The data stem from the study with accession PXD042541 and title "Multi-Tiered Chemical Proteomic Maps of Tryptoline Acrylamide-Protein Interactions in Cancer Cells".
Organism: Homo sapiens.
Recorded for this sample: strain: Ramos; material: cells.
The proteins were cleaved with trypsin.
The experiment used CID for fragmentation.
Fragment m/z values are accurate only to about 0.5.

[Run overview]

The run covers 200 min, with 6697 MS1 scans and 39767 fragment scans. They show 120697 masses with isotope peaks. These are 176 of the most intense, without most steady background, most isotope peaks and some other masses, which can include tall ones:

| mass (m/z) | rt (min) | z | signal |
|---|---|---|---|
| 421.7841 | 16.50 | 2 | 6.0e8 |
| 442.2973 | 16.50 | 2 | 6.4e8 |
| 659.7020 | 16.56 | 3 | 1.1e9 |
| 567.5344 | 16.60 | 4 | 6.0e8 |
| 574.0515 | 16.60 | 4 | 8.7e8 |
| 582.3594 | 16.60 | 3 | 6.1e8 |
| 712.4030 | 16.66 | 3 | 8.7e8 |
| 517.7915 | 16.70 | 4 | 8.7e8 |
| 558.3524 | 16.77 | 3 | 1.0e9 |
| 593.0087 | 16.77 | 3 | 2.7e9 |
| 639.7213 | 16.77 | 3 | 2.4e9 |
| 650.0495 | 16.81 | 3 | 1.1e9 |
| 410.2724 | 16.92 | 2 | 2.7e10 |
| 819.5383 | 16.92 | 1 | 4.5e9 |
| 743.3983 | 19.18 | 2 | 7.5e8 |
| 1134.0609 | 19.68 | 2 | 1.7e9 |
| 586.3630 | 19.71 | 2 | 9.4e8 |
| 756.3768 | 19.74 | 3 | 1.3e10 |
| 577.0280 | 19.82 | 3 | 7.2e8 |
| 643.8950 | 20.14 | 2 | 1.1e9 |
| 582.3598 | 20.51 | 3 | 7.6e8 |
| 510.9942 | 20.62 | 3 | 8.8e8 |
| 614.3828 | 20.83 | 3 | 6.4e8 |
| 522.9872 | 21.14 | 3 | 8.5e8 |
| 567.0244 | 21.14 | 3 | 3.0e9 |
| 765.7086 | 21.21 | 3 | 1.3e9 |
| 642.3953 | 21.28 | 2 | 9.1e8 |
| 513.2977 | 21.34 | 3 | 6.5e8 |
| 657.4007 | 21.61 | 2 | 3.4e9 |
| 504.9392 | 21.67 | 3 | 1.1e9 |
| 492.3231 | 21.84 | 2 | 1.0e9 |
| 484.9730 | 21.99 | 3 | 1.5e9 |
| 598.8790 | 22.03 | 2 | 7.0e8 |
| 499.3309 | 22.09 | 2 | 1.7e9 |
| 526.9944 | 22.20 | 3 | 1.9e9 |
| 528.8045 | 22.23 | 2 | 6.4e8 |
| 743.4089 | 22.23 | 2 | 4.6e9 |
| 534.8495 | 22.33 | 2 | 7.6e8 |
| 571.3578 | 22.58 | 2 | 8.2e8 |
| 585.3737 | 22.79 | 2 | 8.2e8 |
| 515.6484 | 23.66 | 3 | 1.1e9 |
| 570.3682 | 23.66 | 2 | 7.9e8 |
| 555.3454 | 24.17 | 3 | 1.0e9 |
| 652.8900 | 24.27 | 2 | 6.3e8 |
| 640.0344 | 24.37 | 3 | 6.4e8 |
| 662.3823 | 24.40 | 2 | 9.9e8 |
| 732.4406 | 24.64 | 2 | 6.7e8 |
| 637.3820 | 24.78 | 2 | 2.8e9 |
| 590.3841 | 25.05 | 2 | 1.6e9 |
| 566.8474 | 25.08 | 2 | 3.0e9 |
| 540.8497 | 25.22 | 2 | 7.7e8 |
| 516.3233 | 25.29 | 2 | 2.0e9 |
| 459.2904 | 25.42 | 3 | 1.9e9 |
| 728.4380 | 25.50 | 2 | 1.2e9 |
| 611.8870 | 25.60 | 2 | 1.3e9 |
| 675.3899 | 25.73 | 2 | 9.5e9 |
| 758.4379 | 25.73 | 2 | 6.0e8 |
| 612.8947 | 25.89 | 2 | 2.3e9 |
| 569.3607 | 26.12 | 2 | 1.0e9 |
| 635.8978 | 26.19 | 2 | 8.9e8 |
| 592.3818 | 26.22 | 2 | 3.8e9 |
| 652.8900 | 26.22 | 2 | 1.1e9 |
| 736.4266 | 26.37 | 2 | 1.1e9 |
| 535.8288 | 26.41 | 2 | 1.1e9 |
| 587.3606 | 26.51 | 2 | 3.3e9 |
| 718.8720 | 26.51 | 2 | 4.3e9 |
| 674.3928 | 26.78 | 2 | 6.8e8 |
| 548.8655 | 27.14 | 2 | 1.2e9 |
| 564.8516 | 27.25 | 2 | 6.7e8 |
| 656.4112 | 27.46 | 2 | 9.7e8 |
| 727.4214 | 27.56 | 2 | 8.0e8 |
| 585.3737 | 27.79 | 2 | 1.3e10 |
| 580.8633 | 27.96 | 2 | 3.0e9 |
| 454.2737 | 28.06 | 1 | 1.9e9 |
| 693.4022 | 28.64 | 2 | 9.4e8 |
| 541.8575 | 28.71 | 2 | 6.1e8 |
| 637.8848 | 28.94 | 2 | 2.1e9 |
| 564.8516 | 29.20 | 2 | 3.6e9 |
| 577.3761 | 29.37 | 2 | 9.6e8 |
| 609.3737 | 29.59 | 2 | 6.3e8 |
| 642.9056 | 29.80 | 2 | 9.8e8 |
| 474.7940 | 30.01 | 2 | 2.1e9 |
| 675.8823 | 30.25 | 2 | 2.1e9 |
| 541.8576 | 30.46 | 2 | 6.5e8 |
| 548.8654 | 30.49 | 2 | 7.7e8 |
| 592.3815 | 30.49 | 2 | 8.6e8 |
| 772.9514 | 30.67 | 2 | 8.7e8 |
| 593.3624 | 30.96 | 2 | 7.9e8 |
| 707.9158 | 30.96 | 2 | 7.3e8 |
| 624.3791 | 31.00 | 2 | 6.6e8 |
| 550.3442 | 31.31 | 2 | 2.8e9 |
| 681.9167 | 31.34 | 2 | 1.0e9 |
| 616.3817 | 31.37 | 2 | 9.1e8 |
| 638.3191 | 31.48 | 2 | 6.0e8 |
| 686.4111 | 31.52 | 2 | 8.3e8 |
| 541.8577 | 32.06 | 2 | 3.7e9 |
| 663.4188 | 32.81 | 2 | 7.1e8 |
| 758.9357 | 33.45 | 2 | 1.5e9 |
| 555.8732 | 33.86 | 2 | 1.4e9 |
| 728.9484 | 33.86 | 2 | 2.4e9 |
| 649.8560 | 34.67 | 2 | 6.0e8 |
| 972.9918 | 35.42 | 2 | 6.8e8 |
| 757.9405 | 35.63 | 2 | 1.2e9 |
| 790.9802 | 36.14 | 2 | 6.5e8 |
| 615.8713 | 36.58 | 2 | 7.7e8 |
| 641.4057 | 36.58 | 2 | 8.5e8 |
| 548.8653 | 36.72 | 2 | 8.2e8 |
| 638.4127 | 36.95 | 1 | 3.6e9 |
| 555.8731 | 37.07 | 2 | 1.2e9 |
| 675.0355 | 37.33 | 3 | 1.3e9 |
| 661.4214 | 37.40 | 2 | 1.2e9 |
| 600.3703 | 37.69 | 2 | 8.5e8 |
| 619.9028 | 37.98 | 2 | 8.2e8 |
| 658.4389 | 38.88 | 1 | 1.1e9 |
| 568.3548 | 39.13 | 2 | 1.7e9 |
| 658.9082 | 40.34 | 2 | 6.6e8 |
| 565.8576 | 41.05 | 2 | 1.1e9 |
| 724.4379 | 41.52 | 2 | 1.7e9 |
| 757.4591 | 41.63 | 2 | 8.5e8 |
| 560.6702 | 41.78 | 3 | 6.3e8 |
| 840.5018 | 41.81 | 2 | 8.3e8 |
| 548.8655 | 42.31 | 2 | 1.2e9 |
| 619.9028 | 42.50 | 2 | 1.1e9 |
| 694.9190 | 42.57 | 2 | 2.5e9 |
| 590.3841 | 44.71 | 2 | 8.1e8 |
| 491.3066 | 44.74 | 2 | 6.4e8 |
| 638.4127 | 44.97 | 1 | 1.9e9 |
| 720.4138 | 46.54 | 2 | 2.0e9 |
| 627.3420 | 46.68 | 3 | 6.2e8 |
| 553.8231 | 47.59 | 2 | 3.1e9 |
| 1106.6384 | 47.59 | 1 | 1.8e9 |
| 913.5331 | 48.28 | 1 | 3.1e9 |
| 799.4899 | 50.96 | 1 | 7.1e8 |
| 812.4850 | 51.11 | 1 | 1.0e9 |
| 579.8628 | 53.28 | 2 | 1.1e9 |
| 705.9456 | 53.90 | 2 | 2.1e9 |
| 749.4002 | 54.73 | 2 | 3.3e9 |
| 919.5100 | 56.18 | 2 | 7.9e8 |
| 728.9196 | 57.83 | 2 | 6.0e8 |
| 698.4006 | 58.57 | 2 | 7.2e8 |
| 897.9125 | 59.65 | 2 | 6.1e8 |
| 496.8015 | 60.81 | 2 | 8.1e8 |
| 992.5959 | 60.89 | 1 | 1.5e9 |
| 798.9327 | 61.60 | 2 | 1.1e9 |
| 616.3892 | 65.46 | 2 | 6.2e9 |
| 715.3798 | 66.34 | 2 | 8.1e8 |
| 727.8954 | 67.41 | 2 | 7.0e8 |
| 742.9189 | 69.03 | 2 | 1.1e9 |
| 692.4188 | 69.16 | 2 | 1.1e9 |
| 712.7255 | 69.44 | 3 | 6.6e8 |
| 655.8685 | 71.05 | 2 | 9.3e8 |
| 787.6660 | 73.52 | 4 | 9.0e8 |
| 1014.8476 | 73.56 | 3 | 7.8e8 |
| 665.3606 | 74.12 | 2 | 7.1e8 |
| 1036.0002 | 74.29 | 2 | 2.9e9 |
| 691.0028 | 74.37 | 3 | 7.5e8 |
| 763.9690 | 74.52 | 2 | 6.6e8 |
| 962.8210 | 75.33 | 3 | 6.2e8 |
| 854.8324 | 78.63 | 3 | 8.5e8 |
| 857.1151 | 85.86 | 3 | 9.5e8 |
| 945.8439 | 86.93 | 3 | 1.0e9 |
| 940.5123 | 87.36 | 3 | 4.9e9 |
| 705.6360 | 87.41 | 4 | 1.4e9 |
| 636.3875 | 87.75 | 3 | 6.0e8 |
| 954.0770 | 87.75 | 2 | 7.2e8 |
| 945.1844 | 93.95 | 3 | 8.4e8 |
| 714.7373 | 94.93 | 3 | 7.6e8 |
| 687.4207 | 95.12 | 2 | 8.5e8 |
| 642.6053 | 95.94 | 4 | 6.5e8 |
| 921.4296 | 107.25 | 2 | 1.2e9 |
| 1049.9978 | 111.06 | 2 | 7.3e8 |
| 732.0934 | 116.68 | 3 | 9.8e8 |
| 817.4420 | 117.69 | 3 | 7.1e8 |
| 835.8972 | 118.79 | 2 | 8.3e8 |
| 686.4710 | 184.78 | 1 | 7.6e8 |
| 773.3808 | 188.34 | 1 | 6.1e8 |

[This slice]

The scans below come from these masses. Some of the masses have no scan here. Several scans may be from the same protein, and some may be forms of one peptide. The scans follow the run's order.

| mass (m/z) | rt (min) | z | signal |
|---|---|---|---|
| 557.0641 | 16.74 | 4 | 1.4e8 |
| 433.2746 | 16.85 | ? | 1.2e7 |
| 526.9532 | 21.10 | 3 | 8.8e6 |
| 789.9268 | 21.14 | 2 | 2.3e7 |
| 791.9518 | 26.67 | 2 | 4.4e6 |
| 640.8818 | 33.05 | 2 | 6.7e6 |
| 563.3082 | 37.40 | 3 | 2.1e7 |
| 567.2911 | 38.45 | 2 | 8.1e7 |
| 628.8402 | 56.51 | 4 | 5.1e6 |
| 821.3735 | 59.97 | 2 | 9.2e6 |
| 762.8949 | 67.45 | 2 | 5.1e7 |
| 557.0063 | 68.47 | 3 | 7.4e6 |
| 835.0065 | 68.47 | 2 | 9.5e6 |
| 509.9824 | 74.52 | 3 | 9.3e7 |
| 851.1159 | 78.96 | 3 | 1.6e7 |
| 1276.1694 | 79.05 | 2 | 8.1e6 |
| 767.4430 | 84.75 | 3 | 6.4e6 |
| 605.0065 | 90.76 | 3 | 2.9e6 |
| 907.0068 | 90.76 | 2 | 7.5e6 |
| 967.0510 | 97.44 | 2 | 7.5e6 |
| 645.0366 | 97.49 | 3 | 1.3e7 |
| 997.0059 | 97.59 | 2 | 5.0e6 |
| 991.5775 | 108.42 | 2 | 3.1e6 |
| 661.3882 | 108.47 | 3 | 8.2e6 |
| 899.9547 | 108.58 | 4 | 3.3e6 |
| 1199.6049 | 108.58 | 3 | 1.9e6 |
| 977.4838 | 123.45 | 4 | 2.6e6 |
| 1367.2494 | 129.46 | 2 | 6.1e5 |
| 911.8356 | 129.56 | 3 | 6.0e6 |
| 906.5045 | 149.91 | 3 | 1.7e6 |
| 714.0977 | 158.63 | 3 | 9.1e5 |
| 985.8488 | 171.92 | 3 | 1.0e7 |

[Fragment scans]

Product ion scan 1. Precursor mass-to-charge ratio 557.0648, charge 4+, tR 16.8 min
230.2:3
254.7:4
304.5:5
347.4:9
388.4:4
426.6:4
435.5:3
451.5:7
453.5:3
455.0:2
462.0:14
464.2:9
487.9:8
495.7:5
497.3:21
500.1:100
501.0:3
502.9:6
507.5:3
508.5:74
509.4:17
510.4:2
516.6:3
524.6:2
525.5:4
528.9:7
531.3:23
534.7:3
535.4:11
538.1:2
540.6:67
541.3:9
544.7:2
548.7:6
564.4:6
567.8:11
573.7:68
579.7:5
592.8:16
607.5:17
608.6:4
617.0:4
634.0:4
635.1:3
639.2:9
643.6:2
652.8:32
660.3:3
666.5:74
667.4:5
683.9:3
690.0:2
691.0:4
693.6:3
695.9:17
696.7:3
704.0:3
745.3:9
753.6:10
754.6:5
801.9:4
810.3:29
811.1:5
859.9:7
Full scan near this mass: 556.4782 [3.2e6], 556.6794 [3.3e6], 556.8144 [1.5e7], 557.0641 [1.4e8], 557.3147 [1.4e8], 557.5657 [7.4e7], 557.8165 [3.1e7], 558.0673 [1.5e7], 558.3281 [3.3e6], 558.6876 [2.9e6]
Assignments:
m/z 230.2: b2
m/z 451.5: y1
m/z 462.0: b5++
m/z 508.5: y2
m/z 509.4: y2 M+1
m/z 535.4: y7++
m/z 540.6: b11+++
m/z 573.7: b12+++
m/z 592.8: b13+++
m/z 607.5: y3
m/z 608.6: y3 M+1
m/z 652.8: y9++
m/z 666.5: y12+++
m/z 695.9: b9++
m/z 753.6: b10++
m/z 810.3: b11++
Match: NDPYK(tmtpro)PHPHDLVGK(tmtpro)
Est. probability: 0.99
Protein: Proto-oncogene c-Rel (REL, Q04864)

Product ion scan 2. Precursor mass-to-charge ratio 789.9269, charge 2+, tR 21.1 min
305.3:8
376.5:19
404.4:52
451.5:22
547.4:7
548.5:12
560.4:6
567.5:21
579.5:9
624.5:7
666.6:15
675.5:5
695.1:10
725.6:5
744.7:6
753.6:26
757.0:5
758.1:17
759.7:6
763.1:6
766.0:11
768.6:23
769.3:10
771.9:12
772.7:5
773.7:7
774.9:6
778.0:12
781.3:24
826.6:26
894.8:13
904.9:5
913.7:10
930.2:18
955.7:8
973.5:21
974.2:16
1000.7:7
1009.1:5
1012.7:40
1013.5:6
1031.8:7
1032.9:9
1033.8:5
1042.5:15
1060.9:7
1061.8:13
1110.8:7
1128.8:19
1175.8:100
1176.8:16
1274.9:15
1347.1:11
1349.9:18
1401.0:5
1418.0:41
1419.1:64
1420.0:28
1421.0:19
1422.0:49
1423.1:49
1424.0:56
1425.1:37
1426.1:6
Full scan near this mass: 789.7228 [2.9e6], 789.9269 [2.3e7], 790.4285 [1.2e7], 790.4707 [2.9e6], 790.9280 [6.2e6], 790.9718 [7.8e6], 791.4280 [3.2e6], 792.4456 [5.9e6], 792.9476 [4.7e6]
Assignments:
m/z 376.5: a1
m/z 404.4: b1
m/z 451.5: y1
m/z 567.5: b2
m/z 579.5: y2
m/z 624.5: b3
m/z 666.6: y3
m/z 725.6: a4
m/z 753.6: b4
m/z 781.3: precursor-H2O++
m/z 826.6: y4
m/z 913.7: b5
m/z 955.7: y5
m/z 1000.7: b6
m/z 1012.7: y6
m/z 1013.5: y6 M+1
m/z 1110.8: b7-H2O
m/z 1128.8: b7
m/z 1175.8: y7
m/z 1176.8: y7 M+1
Match: (tmtpro)-VYGEC(cam)SQK(tmtpro)
Est. probability: 0.99
Protein: Serine/threonine-protein kinase haspin (HASPIN, Q8TF76)

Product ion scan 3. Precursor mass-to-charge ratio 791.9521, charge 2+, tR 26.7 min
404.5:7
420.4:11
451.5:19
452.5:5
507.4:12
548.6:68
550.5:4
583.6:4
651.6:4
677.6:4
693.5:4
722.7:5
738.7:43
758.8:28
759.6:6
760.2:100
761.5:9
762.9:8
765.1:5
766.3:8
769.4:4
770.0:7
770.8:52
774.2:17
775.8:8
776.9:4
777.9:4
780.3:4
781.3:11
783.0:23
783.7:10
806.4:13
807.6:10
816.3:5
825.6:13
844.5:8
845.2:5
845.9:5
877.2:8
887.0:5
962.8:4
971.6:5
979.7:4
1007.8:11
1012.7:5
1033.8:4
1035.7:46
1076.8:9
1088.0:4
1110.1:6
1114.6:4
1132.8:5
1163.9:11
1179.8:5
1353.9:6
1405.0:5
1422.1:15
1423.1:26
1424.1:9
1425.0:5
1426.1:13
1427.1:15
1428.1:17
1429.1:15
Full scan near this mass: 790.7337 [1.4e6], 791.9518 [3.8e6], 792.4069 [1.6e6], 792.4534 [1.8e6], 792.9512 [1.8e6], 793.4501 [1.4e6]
Assignments:
m/z 420.4: b1
m/z 451.5: y1
m/z 452.5: y1 M+1
m/z 507.4: b2
m/z 548.6: y2
m/z 651.6: b4
m/z 738.7: b5
m/z 758.8: y4
m/z 783.0: precursor-H2O++
m/z 825.6: b6
m/z 1035.7: b8
m/z 1076.8: y8
m/z 1114.6: b9-H2O
m/z 1132.8: b9
m/z 1163.9: y9
Match: (tmtpro)-DSGSSSPLPK(tmtpro)
Est. probability: 0.99
Protein: Glucocorticoid-induced transcript 1 protein (GLCCI1, Q86VQ1)

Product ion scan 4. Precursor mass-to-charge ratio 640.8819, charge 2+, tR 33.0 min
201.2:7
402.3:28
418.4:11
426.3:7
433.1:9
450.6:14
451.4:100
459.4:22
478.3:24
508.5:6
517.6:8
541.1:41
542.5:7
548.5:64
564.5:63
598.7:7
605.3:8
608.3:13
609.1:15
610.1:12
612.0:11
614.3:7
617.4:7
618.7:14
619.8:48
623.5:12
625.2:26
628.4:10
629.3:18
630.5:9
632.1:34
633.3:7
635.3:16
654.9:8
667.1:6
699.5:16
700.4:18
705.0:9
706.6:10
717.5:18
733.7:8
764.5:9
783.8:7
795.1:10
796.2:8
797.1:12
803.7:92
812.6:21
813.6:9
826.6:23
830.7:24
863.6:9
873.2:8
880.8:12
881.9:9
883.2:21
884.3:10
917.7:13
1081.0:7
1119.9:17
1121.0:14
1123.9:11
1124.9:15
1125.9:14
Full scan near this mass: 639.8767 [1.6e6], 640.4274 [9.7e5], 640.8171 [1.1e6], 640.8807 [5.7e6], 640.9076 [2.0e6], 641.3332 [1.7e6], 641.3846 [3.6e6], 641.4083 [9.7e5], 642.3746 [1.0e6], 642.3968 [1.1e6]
Assignments:
m/z 201.2: b2
m/z 402.3: y5++
m/z 451.4: y1
m/z 459.4: y6++
m/z 478.3: b4
m/z 541.1: y7++
m/z 564.5: y2
m/z 617.4: y3-H2O
m/z 628.4: b6-H2O
m/z 629.3: b6-NH3
m/z 630.5: b6-NH3 M+1
m/z 632.1: precursor-H2O++
m/z 635.3: y3
m/z 699.5: b7-H2O
m/z 700.4: b7-NH3
m/z 706.6: y4
m/z 717.5: b7
m/z 803.7: y5
m/z 812.6: b8-H2O
m/z 813.6: b8-H2O M+1
m/z 830.7: b8
m/z 917.7: y6
Match: TVYNPAALK(tmtpro)
Est. probability: 0.99
Protein: RNA-binding protein 26 (RBM26, Q5T8P6)

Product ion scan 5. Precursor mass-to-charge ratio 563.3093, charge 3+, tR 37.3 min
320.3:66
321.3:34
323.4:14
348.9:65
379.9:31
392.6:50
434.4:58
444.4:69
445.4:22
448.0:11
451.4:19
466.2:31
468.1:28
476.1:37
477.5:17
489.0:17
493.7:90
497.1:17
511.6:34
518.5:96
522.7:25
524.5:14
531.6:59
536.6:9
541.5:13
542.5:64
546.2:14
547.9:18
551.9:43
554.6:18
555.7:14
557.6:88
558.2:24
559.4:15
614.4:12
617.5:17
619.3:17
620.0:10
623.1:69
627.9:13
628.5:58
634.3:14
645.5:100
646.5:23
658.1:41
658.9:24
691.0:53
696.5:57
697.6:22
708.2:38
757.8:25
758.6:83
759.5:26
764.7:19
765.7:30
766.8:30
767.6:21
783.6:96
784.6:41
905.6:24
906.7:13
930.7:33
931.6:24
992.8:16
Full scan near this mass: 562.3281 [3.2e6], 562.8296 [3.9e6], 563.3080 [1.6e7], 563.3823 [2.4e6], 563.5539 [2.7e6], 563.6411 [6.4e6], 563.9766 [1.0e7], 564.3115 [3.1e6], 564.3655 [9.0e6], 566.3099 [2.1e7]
Assignments:
m/z 348.9: y6++
m/z 392.6: y7++
m/z 434.4: b1
m/z 444.4: y4
m/z 445.4: y4 M+1
m/z 466.2: y8++
m/z 497.1: b6++
m/z 522.7: y9++
m/z 531.6: b2
m/z 541.5: y5-H2O
m/z 557.6: precursor-H2O+++
m/z 617.5: a3
m/z 623.1: b8++
m/z 627.9: y11++
m/z 645.5: b3
m/z 646.5: b3 M+1
m/z 696.5: y6
m/z 697.6: y6 M+1
m/z 708.2: b10++
m/z 757.8: b11++
m/z 758.6: b4
m/z 759.5: b4 M+1
m/z 783.6: y7
m/z 784.6: y7 M+1
m/z 905.6: b5
m/z 906.7: b5 M+1
m/z 930.7: y8
m/z 931.6: y8 M+1
m/z 992.8: b6
Match: (tmtpro)-EPNLFSHDAVVR
Est. probability: 0.99
Protein: Proto-oncogene c-Rel (REL, Q04864)

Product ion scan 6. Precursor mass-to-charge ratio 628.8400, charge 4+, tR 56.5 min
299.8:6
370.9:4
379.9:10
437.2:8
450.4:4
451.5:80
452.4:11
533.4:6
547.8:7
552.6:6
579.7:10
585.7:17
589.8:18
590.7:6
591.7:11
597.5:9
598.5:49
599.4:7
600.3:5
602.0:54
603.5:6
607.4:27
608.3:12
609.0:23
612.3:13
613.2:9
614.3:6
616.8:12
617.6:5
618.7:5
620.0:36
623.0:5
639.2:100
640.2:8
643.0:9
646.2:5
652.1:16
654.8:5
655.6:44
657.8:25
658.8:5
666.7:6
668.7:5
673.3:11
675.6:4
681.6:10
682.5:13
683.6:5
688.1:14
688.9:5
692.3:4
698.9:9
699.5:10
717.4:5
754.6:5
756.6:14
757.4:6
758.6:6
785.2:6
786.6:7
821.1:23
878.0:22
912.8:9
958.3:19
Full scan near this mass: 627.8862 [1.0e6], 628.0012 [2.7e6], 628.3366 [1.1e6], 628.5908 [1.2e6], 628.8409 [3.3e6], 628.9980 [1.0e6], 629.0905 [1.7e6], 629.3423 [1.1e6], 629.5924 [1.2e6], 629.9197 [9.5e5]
Assignments:
m/z 379.9: y3++
m/z 451.5: y1
m/z 452.4: y1 M+1
m/z 589.8: b5++
m/z 598.5: y2
m/z 599.4: y2 M+1
m/z 602.0: y7++
m/z 655.6: b6++
m/z 698.9: b7++
m/z 756.6: b8++
m/z 758.6: y3
m/z 821.1: b9++
m/z 878.0: b10++
m/z 958.3: b11++
Match: (tmtpro)-K(tmtpro)AEQLMSDENC(cam)FK(tmtpro)
Est. probability: 0.99
Protein: Paired amphipathic helix protein Sin3a (SIN3A, Q96ST3)

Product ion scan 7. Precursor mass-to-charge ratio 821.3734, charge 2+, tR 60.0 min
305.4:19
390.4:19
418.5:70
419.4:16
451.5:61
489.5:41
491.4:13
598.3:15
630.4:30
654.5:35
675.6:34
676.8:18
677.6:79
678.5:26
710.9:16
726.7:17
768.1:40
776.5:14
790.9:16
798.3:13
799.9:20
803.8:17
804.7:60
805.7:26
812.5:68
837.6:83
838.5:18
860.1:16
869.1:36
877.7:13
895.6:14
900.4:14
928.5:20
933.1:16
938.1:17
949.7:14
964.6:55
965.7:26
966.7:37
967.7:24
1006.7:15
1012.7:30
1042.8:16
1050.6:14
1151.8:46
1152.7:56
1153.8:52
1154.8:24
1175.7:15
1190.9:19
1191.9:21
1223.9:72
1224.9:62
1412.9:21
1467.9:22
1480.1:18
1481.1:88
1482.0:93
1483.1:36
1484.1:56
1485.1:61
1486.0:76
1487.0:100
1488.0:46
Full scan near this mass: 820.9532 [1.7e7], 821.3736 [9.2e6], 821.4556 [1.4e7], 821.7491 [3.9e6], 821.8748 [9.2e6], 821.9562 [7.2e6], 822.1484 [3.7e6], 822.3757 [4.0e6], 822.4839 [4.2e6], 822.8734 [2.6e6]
Assignments:
m/z 491.4: b1
m/z 630.4: y4
m/z 812.5: precursor-H2O++
m/z 1012.7: b5
m/z 1050.6: y7
m/z 1175.7: b6
Match: (tmtpro)-WTC(cam)MEYYER
Est. probability: 0.90
Protein: TSC22 domain family protein 2 (TSC22D2, O75157)

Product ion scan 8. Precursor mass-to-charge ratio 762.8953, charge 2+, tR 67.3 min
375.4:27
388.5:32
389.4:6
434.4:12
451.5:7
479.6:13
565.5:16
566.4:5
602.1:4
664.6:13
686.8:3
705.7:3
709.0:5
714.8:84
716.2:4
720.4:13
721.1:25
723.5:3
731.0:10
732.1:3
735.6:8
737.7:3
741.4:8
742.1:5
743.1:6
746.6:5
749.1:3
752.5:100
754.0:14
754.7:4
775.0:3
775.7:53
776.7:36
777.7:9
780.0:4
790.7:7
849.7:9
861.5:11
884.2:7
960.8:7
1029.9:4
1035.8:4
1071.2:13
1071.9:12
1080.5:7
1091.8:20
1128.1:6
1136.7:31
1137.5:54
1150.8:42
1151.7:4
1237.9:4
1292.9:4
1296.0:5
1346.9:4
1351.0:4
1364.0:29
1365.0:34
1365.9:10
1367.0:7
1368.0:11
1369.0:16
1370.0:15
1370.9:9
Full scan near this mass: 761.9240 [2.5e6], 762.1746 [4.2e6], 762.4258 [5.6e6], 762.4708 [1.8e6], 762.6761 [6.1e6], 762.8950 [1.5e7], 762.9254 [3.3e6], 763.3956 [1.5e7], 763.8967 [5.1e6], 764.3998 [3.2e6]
Assignments:
m/z 375.4: y3
m/z 434.4: b1
m/z 565.5: b2
m/z 566.4: b2 M+1
m/z 664.6: b3
m/z 735.6: b4
m/z 754.0: precursor-H2O++
m/z 849.7: b5
m/z 861.5: y7
m/z 960.8: y8
m/z 1035.8: b6
m/z 1091.8: y9
m/z 1150.8: b7
m/z 1151.7: b7 M+1
m/z 1237.9: b8
Match: (tmtpro)-EMVANWDSLR
Est. probability: 0.99
Protein: Leucine--tRNA ligase, cytoplasmic (LARS1, Q9P2J5)

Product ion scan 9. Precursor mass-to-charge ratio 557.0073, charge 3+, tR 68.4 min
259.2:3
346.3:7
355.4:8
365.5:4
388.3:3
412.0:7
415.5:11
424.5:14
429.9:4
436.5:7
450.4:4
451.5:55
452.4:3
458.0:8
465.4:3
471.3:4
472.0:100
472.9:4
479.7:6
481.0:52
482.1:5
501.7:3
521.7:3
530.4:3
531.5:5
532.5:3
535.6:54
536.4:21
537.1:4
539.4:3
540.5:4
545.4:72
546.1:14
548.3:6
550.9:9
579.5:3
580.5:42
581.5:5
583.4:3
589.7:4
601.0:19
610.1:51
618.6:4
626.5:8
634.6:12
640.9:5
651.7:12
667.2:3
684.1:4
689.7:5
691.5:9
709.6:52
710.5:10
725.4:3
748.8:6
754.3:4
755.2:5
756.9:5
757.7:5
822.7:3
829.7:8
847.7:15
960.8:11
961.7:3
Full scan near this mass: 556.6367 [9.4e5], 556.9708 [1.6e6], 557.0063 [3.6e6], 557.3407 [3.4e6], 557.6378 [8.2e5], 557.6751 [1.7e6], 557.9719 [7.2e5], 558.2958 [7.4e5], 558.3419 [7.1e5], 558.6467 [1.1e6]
Assignments:
m/z 415.5: b6-H2O++
m/z 424.5: b6++
m/z 451.5: y1
m/z 452.4: y1 M+1
m/z 472.0: b7-H2O++
m/z 481.0: b7++
m/z 531.5: b2
m/z 536.4: b8-H2O++
m/z 545.4: b8++
m/z 580.5: y2
m/z 581.5: y2 M+1
m/z 601.0: b9-H2O++
m/z 610.1: b9++
m/z 618.6: b3
m/z 626.5: y9++
m/z 689.7: b4
m/z 691.5: y3-H2O
m/z 709.6: y3
m/z 710.5: y3 M+1
m/z 822.7: y4
m/z 847.7: b6
m/z 960.8: b7
m/z 961.7: b7 M+1
Match: (tmtpro)-LLSAGTIEEK(tmtpro)
Est. probability: 0.99
Protein: DNA repair and recombination protein RAD54-like (RAD54L, Q92698)

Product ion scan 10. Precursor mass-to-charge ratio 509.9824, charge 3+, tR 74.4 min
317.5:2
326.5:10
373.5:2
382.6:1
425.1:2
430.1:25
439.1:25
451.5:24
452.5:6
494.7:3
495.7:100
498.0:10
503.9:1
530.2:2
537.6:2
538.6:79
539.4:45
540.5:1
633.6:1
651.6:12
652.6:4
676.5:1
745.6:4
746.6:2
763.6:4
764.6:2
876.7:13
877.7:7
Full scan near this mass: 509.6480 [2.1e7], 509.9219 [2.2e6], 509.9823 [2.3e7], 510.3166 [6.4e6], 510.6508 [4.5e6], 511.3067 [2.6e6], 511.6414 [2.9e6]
Assignments:
m/z 326.5: y3++
m/z 439.1: b5++
m/z 451.5: y1
m/z 452.5: y1 M+1
m/z 495.7: b6++
m/z 538.6: y2
m/z 651.6: y3
m/z 652.6: y3 M+1
m/z 877.7: b5
Match: (tmtpro)-RTSDILSK(tmtpro)
Est. probability: 0.35
Other candidates: (tmtpro)-ELESIISK(tmtpro) selected as M+1 (0.25)
More than one peptide fits the precursor and some of the fragments.
Protein: DNA repair and recombination protein RAD54-like (RAD54L, Q92698), if the peptide is right

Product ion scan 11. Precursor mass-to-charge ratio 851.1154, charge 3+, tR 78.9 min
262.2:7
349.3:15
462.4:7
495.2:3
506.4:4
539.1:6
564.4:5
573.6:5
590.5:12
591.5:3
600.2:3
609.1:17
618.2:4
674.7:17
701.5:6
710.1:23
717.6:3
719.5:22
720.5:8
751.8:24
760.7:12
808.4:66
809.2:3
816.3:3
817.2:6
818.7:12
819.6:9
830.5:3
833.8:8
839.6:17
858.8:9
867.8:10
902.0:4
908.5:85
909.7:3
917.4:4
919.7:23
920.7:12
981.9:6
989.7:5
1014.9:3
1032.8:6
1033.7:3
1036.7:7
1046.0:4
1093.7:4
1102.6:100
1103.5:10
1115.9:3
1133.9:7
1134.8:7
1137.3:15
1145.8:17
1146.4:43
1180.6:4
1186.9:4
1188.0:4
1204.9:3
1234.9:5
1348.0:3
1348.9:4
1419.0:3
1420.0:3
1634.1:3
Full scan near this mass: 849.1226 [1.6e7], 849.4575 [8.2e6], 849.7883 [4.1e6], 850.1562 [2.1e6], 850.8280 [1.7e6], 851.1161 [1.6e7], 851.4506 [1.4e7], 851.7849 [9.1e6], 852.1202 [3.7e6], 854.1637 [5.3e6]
Assignments:
m/z 262.2: y2
m/z 349.3: y3
m/z 462.4: y4
m/z 506.4: b2
m/z 590.5: y5
m/z 591.5: y5 M+1
m/z 674.7: b11++
m/z 710.1: b12++
m/z 717.6: b4
m/z 719.5: y6
m/z 720.5: y6 M+1
m/z 751.8: b13-H2O++
m/z 760.7: b13++
m/z 808.4: b14-H2O++
m/z 817.2: b14++
m/z 818.7: y7
m/z 858.8: b15-H2O++
m/z 867.8: b15++
m/z 917.4: b16++
m/z 919.7: y8
m/z 920.7: y8 M+1
m/z 981.9: b17++
m/z 989.7: b7
m/z 1032.8: y9
m/z 1033.7: y9 M+1
m/z 1036.7: b18-H2O++
m/z 1046.0: b18++
m/z 1115.9: y10-H2O
m/z 1133.9: y10
m/z 1134.8: y10 M+1
m/z 1145.8: b20++ or b9-H2O
m/z 1186.9: y11-H2O
m/z 1204.9: y11
m/z 1234.9: b10
m/z 1348.0: b11
m/z 1419.0: b12
m/z 1420.0: b12 M+1
Match: (tmtpro)-NSPNSGQSSALATLTVEQLSSR
Est. probability: 0.99
Protein: Glucocorticoid-induced transcript 1 protein (GLCCI1, Q86VQ1)

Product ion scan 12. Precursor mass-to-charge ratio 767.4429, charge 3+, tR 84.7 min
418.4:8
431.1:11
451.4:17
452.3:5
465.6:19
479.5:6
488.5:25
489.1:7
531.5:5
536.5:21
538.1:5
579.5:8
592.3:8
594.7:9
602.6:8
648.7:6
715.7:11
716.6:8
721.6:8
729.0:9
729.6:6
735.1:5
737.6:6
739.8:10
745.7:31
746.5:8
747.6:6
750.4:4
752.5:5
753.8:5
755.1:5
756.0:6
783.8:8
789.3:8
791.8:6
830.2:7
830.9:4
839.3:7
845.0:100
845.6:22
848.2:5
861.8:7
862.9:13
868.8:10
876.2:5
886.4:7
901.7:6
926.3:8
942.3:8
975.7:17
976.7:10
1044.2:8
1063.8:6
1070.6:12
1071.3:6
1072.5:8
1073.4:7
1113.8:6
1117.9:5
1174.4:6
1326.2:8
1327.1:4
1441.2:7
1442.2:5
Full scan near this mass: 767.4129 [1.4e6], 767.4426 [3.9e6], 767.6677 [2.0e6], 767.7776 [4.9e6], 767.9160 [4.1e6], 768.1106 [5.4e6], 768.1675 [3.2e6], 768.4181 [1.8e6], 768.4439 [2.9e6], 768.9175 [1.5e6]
Assignments:
m/z 418.4: b1
m/z 431.1: y5++
m/z 451.4: y1
m/z 452.3: y1 M+1
m/z 488.5: y6++
m/z 531.5: b2
m/z 538.1: y7++
m/z 579.5: y2
m/z 594.7: y8++
m/z 602.6: b3
m/z 715.7: b4
m/z 729.0: y11++
m/z 861.8: b14++
m/z 901.7: b6
m/z 942.3: y15++
m/z 975.7: y6
m/z 976.7: y6 M+1
m/z 1113.8: b8
Match: (tmtpro)-IIAIEGPDLVN(deam)GSHQK(tmtpro)
Est. probability: 0.85
Protein: Serine/threonine-protein kinase haspin (HASPIN, Q8TF76)

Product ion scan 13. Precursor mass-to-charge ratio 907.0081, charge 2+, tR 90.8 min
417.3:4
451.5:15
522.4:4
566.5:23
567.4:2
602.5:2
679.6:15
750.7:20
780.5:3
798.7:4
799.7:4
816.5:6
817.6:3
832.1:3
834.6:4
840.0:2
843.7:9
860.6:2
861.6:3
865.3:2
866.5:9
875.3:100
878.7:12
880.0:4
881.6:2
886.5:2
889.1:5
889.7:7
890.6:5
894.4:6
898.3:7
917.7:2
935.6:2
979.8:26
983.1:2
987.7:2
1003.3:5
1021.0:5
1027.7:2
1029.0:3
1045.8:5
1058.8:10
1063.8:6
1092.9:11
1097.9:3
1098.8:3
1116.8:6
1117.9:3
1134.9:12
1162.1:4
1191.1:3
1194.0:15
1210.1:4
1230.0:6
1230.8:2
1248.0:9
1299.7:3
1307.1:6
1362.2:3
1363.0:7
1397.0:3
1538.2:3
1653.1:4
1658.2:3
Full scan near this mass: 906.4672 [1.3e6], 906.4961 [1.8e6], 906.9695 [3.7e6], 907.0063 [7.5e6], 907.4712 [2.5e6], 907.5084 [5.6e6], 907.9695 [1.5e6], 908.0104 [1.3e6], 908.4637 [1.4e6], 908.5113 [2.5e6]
Assignments:
m/z 451.5: y1
m/z 566.5: y2
m/z 567.4: y2 M+1
m/z 602.5: b6-H2O
m/z 679.6: y3
m/z 750.7: y4
m/z 834.6: b8
m/z 861.6: y5-NH3
m/z 878.7: y5
m/z 898.3: precursor-H2O++
m/z 917.7: b9-H2O
m/z 935.6: b9
m/z 979.8: y6
m/z 1045.8: b10-H2O
m/z 1063.8: b10
m/z 1092.9: y7
m/z 1116.8: b11-H2O
m/z 1134.9: b11
m/z 1194.0: y8
m/z 1230.0: b12-H2O
m/z 1248.0: b12
m/z 1307.1: y9
m/z 1363.0: b13
Match: STGNFLTLTQAIDK(tmtpro)
Est. probability: 0.99
Protein: Leucine--tRNA ligase, cytoplasmic (LARS1, Q9P2J5)

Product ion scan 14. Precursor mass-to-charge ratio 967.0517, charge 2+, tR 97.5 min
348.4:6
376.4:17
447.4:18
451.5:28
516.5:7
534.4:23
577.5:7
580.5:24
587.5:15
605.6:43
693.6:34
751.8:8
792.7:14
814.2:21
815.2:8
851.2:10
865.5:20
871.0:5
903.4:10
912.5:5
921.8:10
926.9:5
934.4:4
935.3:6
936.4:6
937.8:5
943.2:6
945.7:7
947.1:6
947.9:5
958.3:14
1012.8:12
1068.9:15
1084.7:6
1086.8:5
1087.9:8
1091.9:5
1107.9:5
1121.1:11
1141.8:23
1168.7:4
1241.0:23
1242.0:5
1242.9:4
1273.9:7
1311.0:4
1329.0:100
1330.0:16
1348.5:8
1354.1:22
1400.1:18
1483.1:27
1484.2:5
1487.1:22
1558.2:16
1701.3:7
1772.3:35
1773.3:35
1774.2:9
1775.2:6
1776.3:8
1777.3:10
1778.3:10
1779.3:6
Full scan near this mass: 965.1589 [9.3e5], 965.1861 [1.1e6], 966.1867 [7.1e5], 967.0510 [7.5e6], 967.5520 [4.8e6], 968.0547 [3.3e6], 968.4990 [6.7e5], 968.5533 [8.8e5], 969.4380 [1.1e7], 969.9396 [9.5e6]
Assignments:
m/z 348.4: a1
m/z 376.4: b1
m/z 447.4: b2
m/z 451.5: y1
m/z 516.5: b3-H2O
m/z 534.4: b3
m/z 577.5: a4
m/z 580.5: y2
m/z 587.5: b4-H2O
m/z 605.6: b4
m/z 693.6: y3
m/z 792.7: y4
m/z 865.5: b6
m/z 921.8: y5
m/z 958.3: precursor-H2O++
m/z 1012.8: b7
m/z 1068.9: y6
m/z 1141.8: b8
m/z 1241.0: b9
m/z 1242.0: b9 M+1
m/z 1311.0: y8-H2O
m/z 1329.0: y8
m/z 1330.0: y8 M+1
m/z 1354.1: b10
m/z 1400.1: y9
m/z 1483.1: b11
m/z 1484.2: b11 M+1
m/z 1487.1: y10
m/z 1558.2: y11
Match: (tmtpro)-AASAPYFEVLEK(tmtpro)
Est. probability: 0.99
Protein: Gamma-tubulin complex component 2 (TUBGCP2, Q9BSJ2)

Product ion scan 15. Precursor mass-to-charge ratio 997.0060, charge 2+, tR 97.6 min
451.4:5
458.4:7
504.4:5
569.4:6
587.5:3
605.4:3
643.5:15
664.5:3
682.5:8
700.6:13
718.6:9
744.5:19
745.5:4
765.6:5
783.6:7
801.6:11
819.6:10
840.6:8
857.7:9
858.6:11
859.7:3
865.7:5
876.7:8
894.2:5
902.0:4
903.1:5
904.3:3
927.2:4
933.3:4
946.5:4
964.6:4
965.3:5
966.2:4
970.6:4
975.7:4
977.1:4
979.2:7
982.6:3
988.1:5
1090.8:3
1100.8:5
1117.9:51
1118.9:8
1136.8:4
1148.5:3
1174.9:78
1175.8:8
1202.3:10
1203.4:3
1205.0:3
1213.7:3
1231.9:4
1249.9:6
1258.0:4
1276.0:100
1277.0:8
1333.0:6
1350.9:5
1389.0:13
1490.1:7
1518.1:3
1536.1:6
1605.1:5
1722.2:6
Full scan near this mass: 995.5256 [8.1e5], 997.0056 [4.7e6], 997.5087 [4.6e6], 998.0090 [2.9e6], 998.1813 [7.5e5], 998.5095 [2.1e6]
Assignments:
m/z 458.4: y3
m/z 504.4: b5
m/z 587.5: b6-H2O
m/z 605.4: b6
m/z 643.5: y5
m/z 700.6: b7-H2O
m/z 718.6: b7
m/z 744.5: y6
m/z 745.5: y6 M+1
m/z 801.6: b8-H2O
m/z 819.6: b8
m/z 840.6: y7-NH3
m/z 857.7: y7
m/z 858.6: b9-H2O
m/z 859.7: b9-H2O M+1
m/z 876.7: b9
m/z 1100.8: y9-NH3
m/z 1117.9: y9
m/z 1136.8: b11
m/z 1174.9: y10
m/z 1175.8: y10 M+1
m/z 1231.9: b12-H2O
m/z 1249.9: b12
m/z 1258.0: y11-H2O
m/z 1276.0: y11
m/z 1277.0: y11 M+1
m/z 1333.0: b13-H2O
m/z 1350.9: b13
m/z 1389.0: y12
m/z 1490.1: y13
m/z 1518.1: b15-H2O
m/z 1536.1: b15
m/z 1605.1: y14
m/z 1722.2: b16
Match: TSSLDTITGPYLTGQWPR
Est. probability: 0.99
Protein: Glucocorticoid-induced transcript 1 protein (GLCCI1, Q86VQ1)

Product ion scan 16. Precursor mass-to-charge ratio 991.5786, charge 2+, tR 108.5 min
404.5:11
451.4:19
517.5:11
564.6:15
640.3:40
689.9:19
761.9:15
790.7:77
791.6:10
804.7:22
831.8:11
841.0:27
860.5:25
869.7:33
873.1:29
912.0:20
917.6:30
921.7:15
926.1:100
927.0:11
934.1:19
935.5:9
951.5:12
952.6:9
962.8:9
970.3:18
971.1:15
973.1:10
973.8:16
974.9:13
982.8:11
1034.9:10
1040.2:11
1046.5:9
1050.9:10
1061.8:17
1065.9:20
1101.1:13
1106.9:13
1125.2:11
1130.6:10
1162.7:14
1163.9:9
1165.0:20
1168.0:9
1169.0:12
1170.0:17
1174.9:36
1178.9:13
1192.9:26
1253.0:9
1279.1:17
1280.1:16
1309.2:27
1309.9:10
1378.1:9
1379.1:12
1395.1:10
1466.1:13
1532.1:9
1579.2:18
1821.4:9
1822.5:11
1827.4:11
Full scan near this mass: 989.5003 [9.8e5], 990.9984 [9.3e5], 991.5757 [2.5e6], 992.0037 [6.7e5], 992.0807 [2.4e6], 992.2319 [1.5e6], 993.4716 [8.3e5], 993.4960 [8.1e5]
Assignments:
m/z 404.5: b1
m/z 451.4: y1
m/z 517.5: b2
m/z 564.6: y2
m/z 790.7: y4
m/z 791.6: y4 M+1
m/z 804.7: b5
m/z 917.6: b6
m/z 921.7: y5
m/z 982.8: precursor-H2O++
m/z 1061.8: b8
m/z 1065.9: y7
m/z 1174.9: b9-H2O
m/z 1178.9: y8
m/z 1192.9: b9
m/z 1395.1: y10
m/z 1466.1: y11
m/z 1532.1: b12
m/z 1579.2: y12
Match: (tmtpro)-VIASELGSMPELK(tmtpro)
Est. probability: 0.99
Protein: Leucine--tRNA ligase, cytoplasmic (LARS1, Q9P2J5)

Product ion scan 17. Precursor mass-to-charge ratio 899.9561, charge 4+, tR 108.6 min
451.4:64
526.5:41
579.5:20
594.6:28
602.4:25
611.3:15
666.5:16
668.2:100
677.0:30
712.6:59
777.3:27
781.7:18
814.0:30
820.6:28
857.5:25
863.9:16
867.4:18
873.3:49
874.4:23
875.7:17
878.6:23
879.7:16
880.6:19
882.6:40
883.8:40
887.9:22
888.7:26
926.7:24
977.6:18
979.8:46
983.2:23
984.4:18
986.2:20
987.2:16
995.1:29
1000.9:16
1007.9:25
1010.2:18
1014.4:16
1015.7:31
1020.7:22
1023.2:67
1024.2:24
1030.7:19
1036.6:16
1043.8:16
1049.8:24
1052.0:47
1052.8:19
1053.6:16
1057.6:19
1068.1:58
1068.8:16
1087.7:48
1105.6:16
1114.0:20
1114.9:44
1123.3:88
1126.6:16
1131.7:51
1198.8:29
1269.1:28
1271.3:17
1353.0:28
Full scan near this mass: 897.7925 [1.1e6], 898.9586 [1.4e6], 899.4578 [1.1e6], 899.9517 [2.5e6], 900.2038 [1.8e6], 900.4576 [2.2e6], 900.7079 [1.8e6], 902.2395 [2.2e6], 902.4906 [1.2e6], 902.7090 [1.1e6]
Assignments:
m/z 451.4: y1
m/z 579.5: y2
m/z 666.5: y3
m/z 781.7: y4
m/z 882.6: y5
m/z 979.8: y15++
m/z 986.2: b16++
m/z 1023.2: y16++
m/z 1052.0: b7
m/z 1052.8: b7 M+1
m/z 1068.8: y7
m/z 1087.7: y17++
m/z 1114.9: b18++
m/z 1123.3: y18++
m/z 1198.8: b20-H2O++
m/z 1353.0: b10
Match: (tmtpro)-LFSGTQISTIAESEDSQESVDSVTDSQK(tmtpro)
Est. probability: 0.90
Protein: Isoform 2 of Cyclic AMP-responsive element-binding protein 1 (CREB1, P16220-1) (or a close relative)

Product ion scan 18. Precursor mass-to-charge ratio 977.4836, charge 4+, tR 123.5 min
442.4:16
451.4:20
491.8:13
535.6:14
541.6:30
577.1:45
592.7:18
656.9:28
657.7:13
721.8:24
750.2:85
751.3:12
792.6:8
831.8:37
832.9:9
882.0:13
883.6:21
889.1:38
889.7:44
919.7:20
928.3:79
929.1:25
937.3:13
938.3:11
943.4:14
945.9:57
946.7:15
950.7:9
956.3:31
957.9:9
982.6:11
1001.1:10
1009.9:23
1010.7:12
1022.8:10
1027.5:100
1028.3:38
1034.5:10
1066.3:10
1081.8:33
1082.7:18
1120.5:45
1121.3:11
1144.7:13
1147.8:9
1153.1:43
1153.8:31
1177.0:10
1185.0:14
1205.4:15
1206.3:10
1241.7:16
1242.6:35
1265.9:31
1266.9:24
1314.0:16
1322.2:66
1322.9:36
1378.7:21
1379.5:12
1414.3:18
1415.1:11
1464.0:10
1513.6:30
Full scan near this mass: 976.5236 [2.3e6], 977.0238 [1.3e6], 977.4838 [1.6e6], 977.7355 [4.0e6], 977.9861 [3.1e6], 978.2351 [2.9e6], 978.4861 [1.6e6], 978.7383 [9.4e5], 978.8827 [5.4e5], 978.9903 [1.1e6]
Assignments:
m/z 442.4: y2++ or b5++
m/z 451.4: y1
m/z 535.6: y3++
m/z 592.7: y4++
m/z 656.9: y5++
m/z 750.2: y7++
m/z 883.6: y2
m/z 889.1: y9++
m/z 928.3: b13++
m/z 982.6: b6
m/z 1009.9: b14++
m/z 1066.3: b15++
m/z 1120.5: y12++
m/z 1205.4: b17++
m/z 1241.7: y14++
Match: (tmtpro)-SSDEC(cam)VVALC(cam)DQWYLDYGEENWK(tmtpro)K(tmtpro)
Est. probability: 0.99
Protein: Leucine--tRNA ligase, cytoplasmic (LARS1, Q9P2J5)

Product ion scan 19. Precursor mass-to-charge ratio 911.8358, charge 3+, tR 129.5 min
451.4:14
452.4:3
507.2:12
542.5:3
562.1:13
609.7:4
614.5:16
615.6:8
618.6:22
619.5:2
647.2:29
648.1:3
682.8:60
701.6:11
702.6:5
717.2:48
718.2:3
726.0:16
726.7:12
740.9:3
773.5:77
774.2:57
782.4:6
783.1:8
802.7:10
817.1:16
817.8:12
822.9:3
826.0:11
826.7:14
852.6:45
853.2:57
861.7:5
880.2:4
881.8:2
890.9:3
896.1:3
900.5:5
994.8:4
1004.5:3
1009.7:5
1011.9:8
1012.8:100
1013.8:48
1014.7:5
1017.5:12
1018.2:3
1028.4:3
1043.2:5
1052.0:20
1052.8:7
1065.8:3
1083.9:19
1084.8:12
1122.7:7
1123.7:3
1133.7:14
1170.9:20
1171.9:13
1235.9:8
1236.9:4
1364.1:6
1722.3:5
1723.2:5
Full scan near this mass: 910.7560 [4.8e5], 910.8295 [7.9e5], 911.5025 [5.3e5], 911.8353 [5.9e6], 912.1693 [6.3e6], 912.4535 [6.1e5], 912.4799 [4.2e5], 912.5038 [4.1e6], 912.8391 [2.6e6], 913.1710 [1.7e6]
Assignments:
m/z 451.4: y1
m/z 452.4: y1 M+1
m/z 507.2: y6++
m/z 542.5: y7++
m/z 562.1: b7++
m/z 614.5: y2
m/z 615.6: y2 M+1
m/z 618.6: b8++
m/z 647.2: b9++
m/z 682.8: b10++
m/z 701.6: y3
m/z 702.6: y3 M+1
m/z 717.2: b11-H2O++
m/z 726.0: b11++
m/z 773.5: b12-H2O++
m/z 802.7: y4
m/z 817.1: b13-H2O++
m/z 826.0: b13++
m/z 852.6: b14-H2O++ or a5
m/z 861.7: b14++
m/z 994.8: y6-H2O
m/z 1009.7: b6
m/z 1011.9: y17-H2O++
m/z 1012.8: y6
m/z 1013.8: y6 M+1
m/z 1017.5: b17++
m/z 1052.0: b18-H2O++
m/z 1065.8: y7-H2O
m/z 1083.9: y7
m/z 1084.8: y7 M+1
m/z 1122.7: b7
m/z 1123.7: b7 M+1
m/z 1170.9: y8
m/z 1171.9: y8 M+1
m/z 1235.9: b8
m/z 1236.9: b8 M+1
Match: (tmtpro)-ELM(ox)GEEILGASLSAPLTSYK(tmtpro)
Est. probability: 0.99
Protein: Leucine--tRNA ligase, cytoplasmic (LARS1, Q9P2J5)

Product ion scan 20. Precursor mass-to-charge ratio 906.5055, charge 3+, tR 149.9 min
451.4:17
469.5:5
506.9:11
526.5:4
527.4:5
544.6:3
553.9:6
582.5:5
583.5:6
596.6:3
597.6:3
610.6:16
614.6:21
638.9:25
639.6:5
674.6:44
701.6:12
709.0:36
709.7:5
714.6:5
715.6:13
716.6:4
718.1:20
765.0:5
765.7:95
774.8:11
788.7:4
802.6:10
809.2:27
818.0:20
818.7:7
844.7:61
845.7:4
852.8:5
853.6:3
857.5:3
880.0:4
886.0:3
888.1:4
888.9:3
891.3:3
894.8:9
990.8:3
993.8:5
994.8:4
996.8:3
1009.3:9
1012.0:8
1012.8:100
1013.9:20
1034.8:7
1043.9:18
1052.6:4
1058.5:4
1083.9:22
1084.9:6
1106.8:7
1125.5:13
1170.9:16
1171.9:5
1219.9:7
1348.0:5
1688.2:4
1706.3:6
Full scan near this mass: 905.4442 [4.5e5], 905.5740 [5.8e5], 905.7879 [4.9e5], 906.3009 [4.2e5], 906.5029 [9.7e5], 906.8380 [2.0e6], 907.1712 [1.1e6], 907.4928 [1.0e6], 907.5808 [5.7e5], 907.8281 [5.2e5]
Compared with scan 19, this peptide measures about 15.99 Da lighter. Recurring here: scan 19's y1, y2, y3, y4, y6, y6++, y7 and y8. Moved by the same mass, divided by the ion's charge: scan 19's b6 to 993.8, b7 to 1106.8, b8 to 1219.9, b8++ to 610.6, b9++ to 638.9.
Assignments:
m/z 451.4: y1
m/z 506.9: y6++
m/z 596.6: y2-H2O
m/z 597.6: y2-NH3
m/z 610.6: b8++
m/z 614.6: y2
m/z 638.9: b9++
m/z 674.6: b10++
m/z 701.6: y3
m/z 709.0: b11-H2O++
m/z 718.1: b11++
m/z 765.7: b12-H2O++
m/z 774.8: b12++
m/z 802.6: y4
m/z 809.2: b13-H2O++
m/z 818.0: b13++
m/z 844.7: b14-H2O++
m/z 993.8: b6
m/z 1009.3: b17++
m/z 1012.0: y17-H2O++
m/z 1012.8: y6
m/z 1013.9: y6 M+1
m/z 1043.9: b18-H2O++
m/z 1083.9: y7
m/z 1084.9: y7 M+1
m/z 1106.8: b7
m/z 1125.5: b19-H2O++
m/z 1170.9: y8
m/z 1171.9: y8 M+1
m/z 1219.9: b8
m/z 1348.0: b10
m/z 1706.3: b14
Match: (tmtpro)-ELMGEEILGASLSAPLTSYK(tmtpro)
Est. probability: 0.99
Protein: Leucine--tRNA ligase, cytoplasmic (LARS1, Q9P2J5)

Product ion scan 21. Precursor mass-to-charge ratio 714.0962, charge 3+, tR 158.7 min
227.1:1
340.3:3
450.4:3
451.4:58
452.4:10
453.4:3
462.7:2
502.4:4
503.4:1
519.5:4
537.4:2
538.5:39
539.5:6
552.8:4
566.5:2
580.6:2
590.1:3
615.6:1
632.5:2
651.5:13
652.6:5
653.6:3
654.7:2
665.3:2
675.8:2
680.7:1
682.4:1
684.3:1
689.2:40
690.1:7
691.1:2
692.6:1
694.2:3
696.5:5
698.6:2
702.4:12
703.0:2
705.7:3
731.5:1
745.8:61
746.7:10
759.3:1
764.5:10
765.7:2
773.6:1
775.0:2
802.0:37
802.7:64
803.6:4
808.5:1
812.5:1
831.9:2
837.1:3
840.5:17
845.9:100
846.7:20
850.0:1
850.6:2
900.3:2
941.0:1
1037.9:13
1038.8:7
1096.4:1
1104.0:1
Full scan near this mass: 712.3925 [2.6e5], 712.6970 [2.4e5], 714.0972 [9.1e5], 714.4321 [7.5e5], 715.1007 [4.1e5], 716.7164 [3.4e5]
Assignments:
m/z 451.4: y1
m/z 452.4: y1 M+1
m/z 519.5: b6++
m/z 538.5: y2
m/z 539.5: y2 M+1
m/z 651.5: y3
m/z 652.6: y3 M+1
m/z 689.2: b9++
m/z 745.8: b10++
m/z 764.5: y4
m/z 765.7: y4 M+1
m/z 802.0: b11++
m/z 845.9: b12++
Match: (tmtpro)-TFEEILPEIIISK(tmtpro)
Est. probability: 0.99
Protein: Serine/threonine-protein kinase haspin (HASPIN, Q8TF76)

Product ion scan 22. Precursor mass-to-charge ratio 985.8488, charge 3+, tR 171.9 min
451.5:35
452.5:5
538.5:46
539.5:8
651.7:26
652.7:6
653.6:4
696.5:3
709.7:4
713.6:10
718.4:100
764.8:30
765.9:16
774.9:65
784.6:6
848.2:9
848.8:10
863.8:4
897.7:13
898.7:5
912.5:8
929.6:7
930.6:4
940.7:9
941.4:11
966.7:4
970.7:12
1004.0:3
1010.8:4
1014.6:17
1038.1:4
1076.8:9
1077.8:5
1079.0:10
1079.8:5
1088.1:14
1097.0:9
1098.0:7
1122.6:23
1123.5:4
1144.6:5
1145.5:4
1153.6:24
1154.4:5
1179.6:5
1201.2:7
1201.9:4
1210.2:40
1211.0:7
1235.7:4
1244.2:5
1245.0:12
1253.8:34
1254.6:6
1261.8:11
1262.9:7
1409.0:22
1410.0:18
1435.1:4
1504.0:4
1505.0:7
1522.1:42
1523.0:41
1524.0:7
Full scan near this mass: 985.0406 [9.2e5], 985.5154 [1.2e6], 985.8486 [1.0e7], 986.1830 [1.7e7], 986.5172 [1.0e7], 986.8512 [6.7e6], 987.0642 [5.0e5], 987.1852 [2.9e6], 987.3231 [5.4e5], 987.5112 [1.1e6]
Assignments:
m/z 451.5: y1
m/z 452.5: y1 M+1
m/z 538.5: y2
m/z 539.5: y2 M+1
m/z 651.7: y3
m/z 652.7: y3 M+1
m/z 713.6: b6
m/z 764.8: y4
m/z 765.9: y4 M+1
m/z 774.9: y12++
m/z 848.2: y13++
m/z 863.8: y5
m/z 929.6: b8
m/z 930.6: b8 M+1
m/z 940.7: y15++
m/z 1076.8: b9
m/z 1077.8: b9 M+1
m/z 1079.0: y17++
m/z 1261.8: b11
m/z 1262.9: b11 M+1
m/z 1409.0: b12
m/z 1410.0: b12 M+1
m/z 1435.1: y11
m/z 1504.0: b13-H2O
m/z 1522.1: b13
m/z 1523.0: b13 M+1
Match: NQEDLLSEFGQFLPDANSSVLLSK(tmtpro)
Est. probability: 0.99
Protein: Paired amphipathic helix protein Sin3a (SIN3A, Q96ST3)

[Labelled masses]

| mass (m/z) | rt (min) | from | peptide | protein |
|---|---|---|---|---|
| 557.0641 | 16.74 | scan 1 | NDPYK(tmtpro)PHPHDLVGK(tmtpro) | REL |
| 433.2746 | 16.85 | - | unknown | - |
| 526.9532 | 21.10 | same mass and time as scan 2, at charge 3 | (tmtpro)-VYGEC(cam)SQK(tmtpro) | HASPIN |
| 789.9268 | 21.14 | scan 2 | (tmtpro)-VYGEC(cam)SQK(tmtpro) | HASPIN |
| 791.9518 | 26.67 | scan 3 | (tmtpro)-DSGSSSPLPK(tmtpro) | GLCCI1 |
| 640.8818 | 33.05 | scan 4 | TVYNPAALK(tmtpro) | RBM26 |
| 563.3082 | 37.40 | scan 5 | (tmtpro)-EPNLFSHDAVVR | REL |
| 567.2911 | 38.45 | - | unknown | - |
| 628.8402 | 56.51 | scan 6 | (tmtpro)-K(tmtpro)AEQLMSDENC(cam)FK(tmtpro) | SIN3A |
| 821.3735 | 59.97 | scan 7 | (tmtpro)-WTC(cam)MEYYER | TSC22D2 |
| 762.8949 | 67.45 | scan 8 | (tmtpro)-EMVANWDSLR | LARS1 |
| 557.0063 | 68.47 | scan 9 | (tmtpro)-LLSAGTIEEK(tmtpro) | RAD54L |
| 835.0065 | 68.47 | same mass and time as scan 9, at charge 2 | (tmtpro)-LLSAGTIEEK(tmtpro) | RAD54L |
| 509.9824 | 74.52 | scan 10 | (tmtpro)-RTSDILSK(tmtpro) (only a guess) | RAD54L, if the peptide is right |
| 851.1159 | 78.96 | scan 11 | (tmtpro)-NSPNSGQSSALATLTVEQLSSR | GLCCI1 |
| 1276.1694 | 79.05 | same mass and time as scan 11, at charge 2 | (tmtpro)-NSPNSGQSSALATLTVEQLSSR | GLCCI1 |
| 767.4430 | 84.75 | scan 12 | (tmtpro)-IIAIEGPDLVN(deam)GSHQK(tmtpro) | HASPIN |
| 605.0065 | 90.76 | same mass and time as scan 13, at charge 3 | STGNFLTLTQAIDK(tmtpro) | LARS1 |
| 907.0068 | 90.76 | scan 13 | STGNFLTLTQAIDK(tmtpro) | LARS1 |
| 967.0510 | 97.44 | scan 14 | (tmtpro)-AASAPYFEVLEK(tmtpro) | TUBGCP2 |
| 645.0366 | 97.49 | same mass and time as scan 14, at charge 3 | (tmtpro)-AASAPYFEVLEK(tmtpro) | TUBGCP2 |
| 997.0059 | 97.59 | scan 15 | TSSLDTITGPYLTGQWPR | GLCCI1 |
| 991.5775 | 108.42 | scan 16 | (tmtpro)-VIASELGSMPELK(tmtpro) | LARS1 |
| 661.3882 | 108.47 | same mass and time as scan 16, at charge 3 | (tmtpro)-VIASELGSMPELK(tmtpro) | LARS1 |
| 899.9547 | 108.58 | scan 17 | (tmtpro)-LFSGTQISTIAESEDSQESVDSVTDSQK(tmtpro) | CREB1 (or a close relative) |
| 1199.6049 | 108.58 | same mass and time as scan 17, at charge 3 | (tmtpro)-LFSGTQISTIAESEDSQESVDSVTDSQK(tmtpro) | CREB1 (or a close relative) |
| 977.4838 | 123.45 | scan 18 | (tmtpro)-SSDEC(cam)VVALC(cam)DQWYLDYGEENWK(tmtpro)K(tmtpro) | LARS1 |
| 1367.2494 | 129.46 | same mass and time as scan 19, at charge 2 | (tmtpro)-ELM(ox)GEEILGASLSAPLTSYK(tmtpro) | LARS1 |
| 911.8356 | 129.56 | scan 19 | (tmtpro)-ELM(ox)GEEILGASLSAPLTSYK(tmtpro) | LARS1 |
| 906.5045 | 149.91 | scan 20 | (tmtpro)-ELMGEEILGASLSAPLTSYK(tmtpro) | LARS1 |
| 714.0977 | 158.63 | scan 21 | (tmtpro)-TFEEILPEIIISK(tmtpro) | HASPIN |
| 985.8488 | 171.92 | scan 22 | NQEDLLSEFGQFLPDANSSVLLSK(tmtpro) | SIN3A |

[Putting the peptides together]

- Scans 1 and 5: 2 peptides of Proto-oncogene c-Rel (REL, Q04864). These scans cover residues 69-82 and 363-374 of its 619 residues.
- Scans 2, 12 and 21: 3 peptides of Serine/threonine-protein kinase haspin (HASPIN, Q8TF76). These scans cover residues 463-470 and 512-540 of its 798 residues.
- Scans 3, 11 and 15: 3 peptides of Glucocorticoid-induced transcript 1 protein (GLCCI1, Q86VQ1). These scans cover residues 170-187, 393-402 and 479-500 of its 547 residues.
- Scans 6 and 22: 2 peptides of Paired amphipathic helix protein Sin3a (SIN3A, Q96ST3). These scans cover residues 368-391 and 1053-1065 of its 1273 residues.
- Scans 8, 13, 16, 18, 19 and 20: 5 peptides of Leucine--tRNA ligase, cytoplasmic (LARS1, Q9P2J5). These scans cover residues 351-370, 518-541, 720-733, 776-785 and 971-983 of its 1176 residues.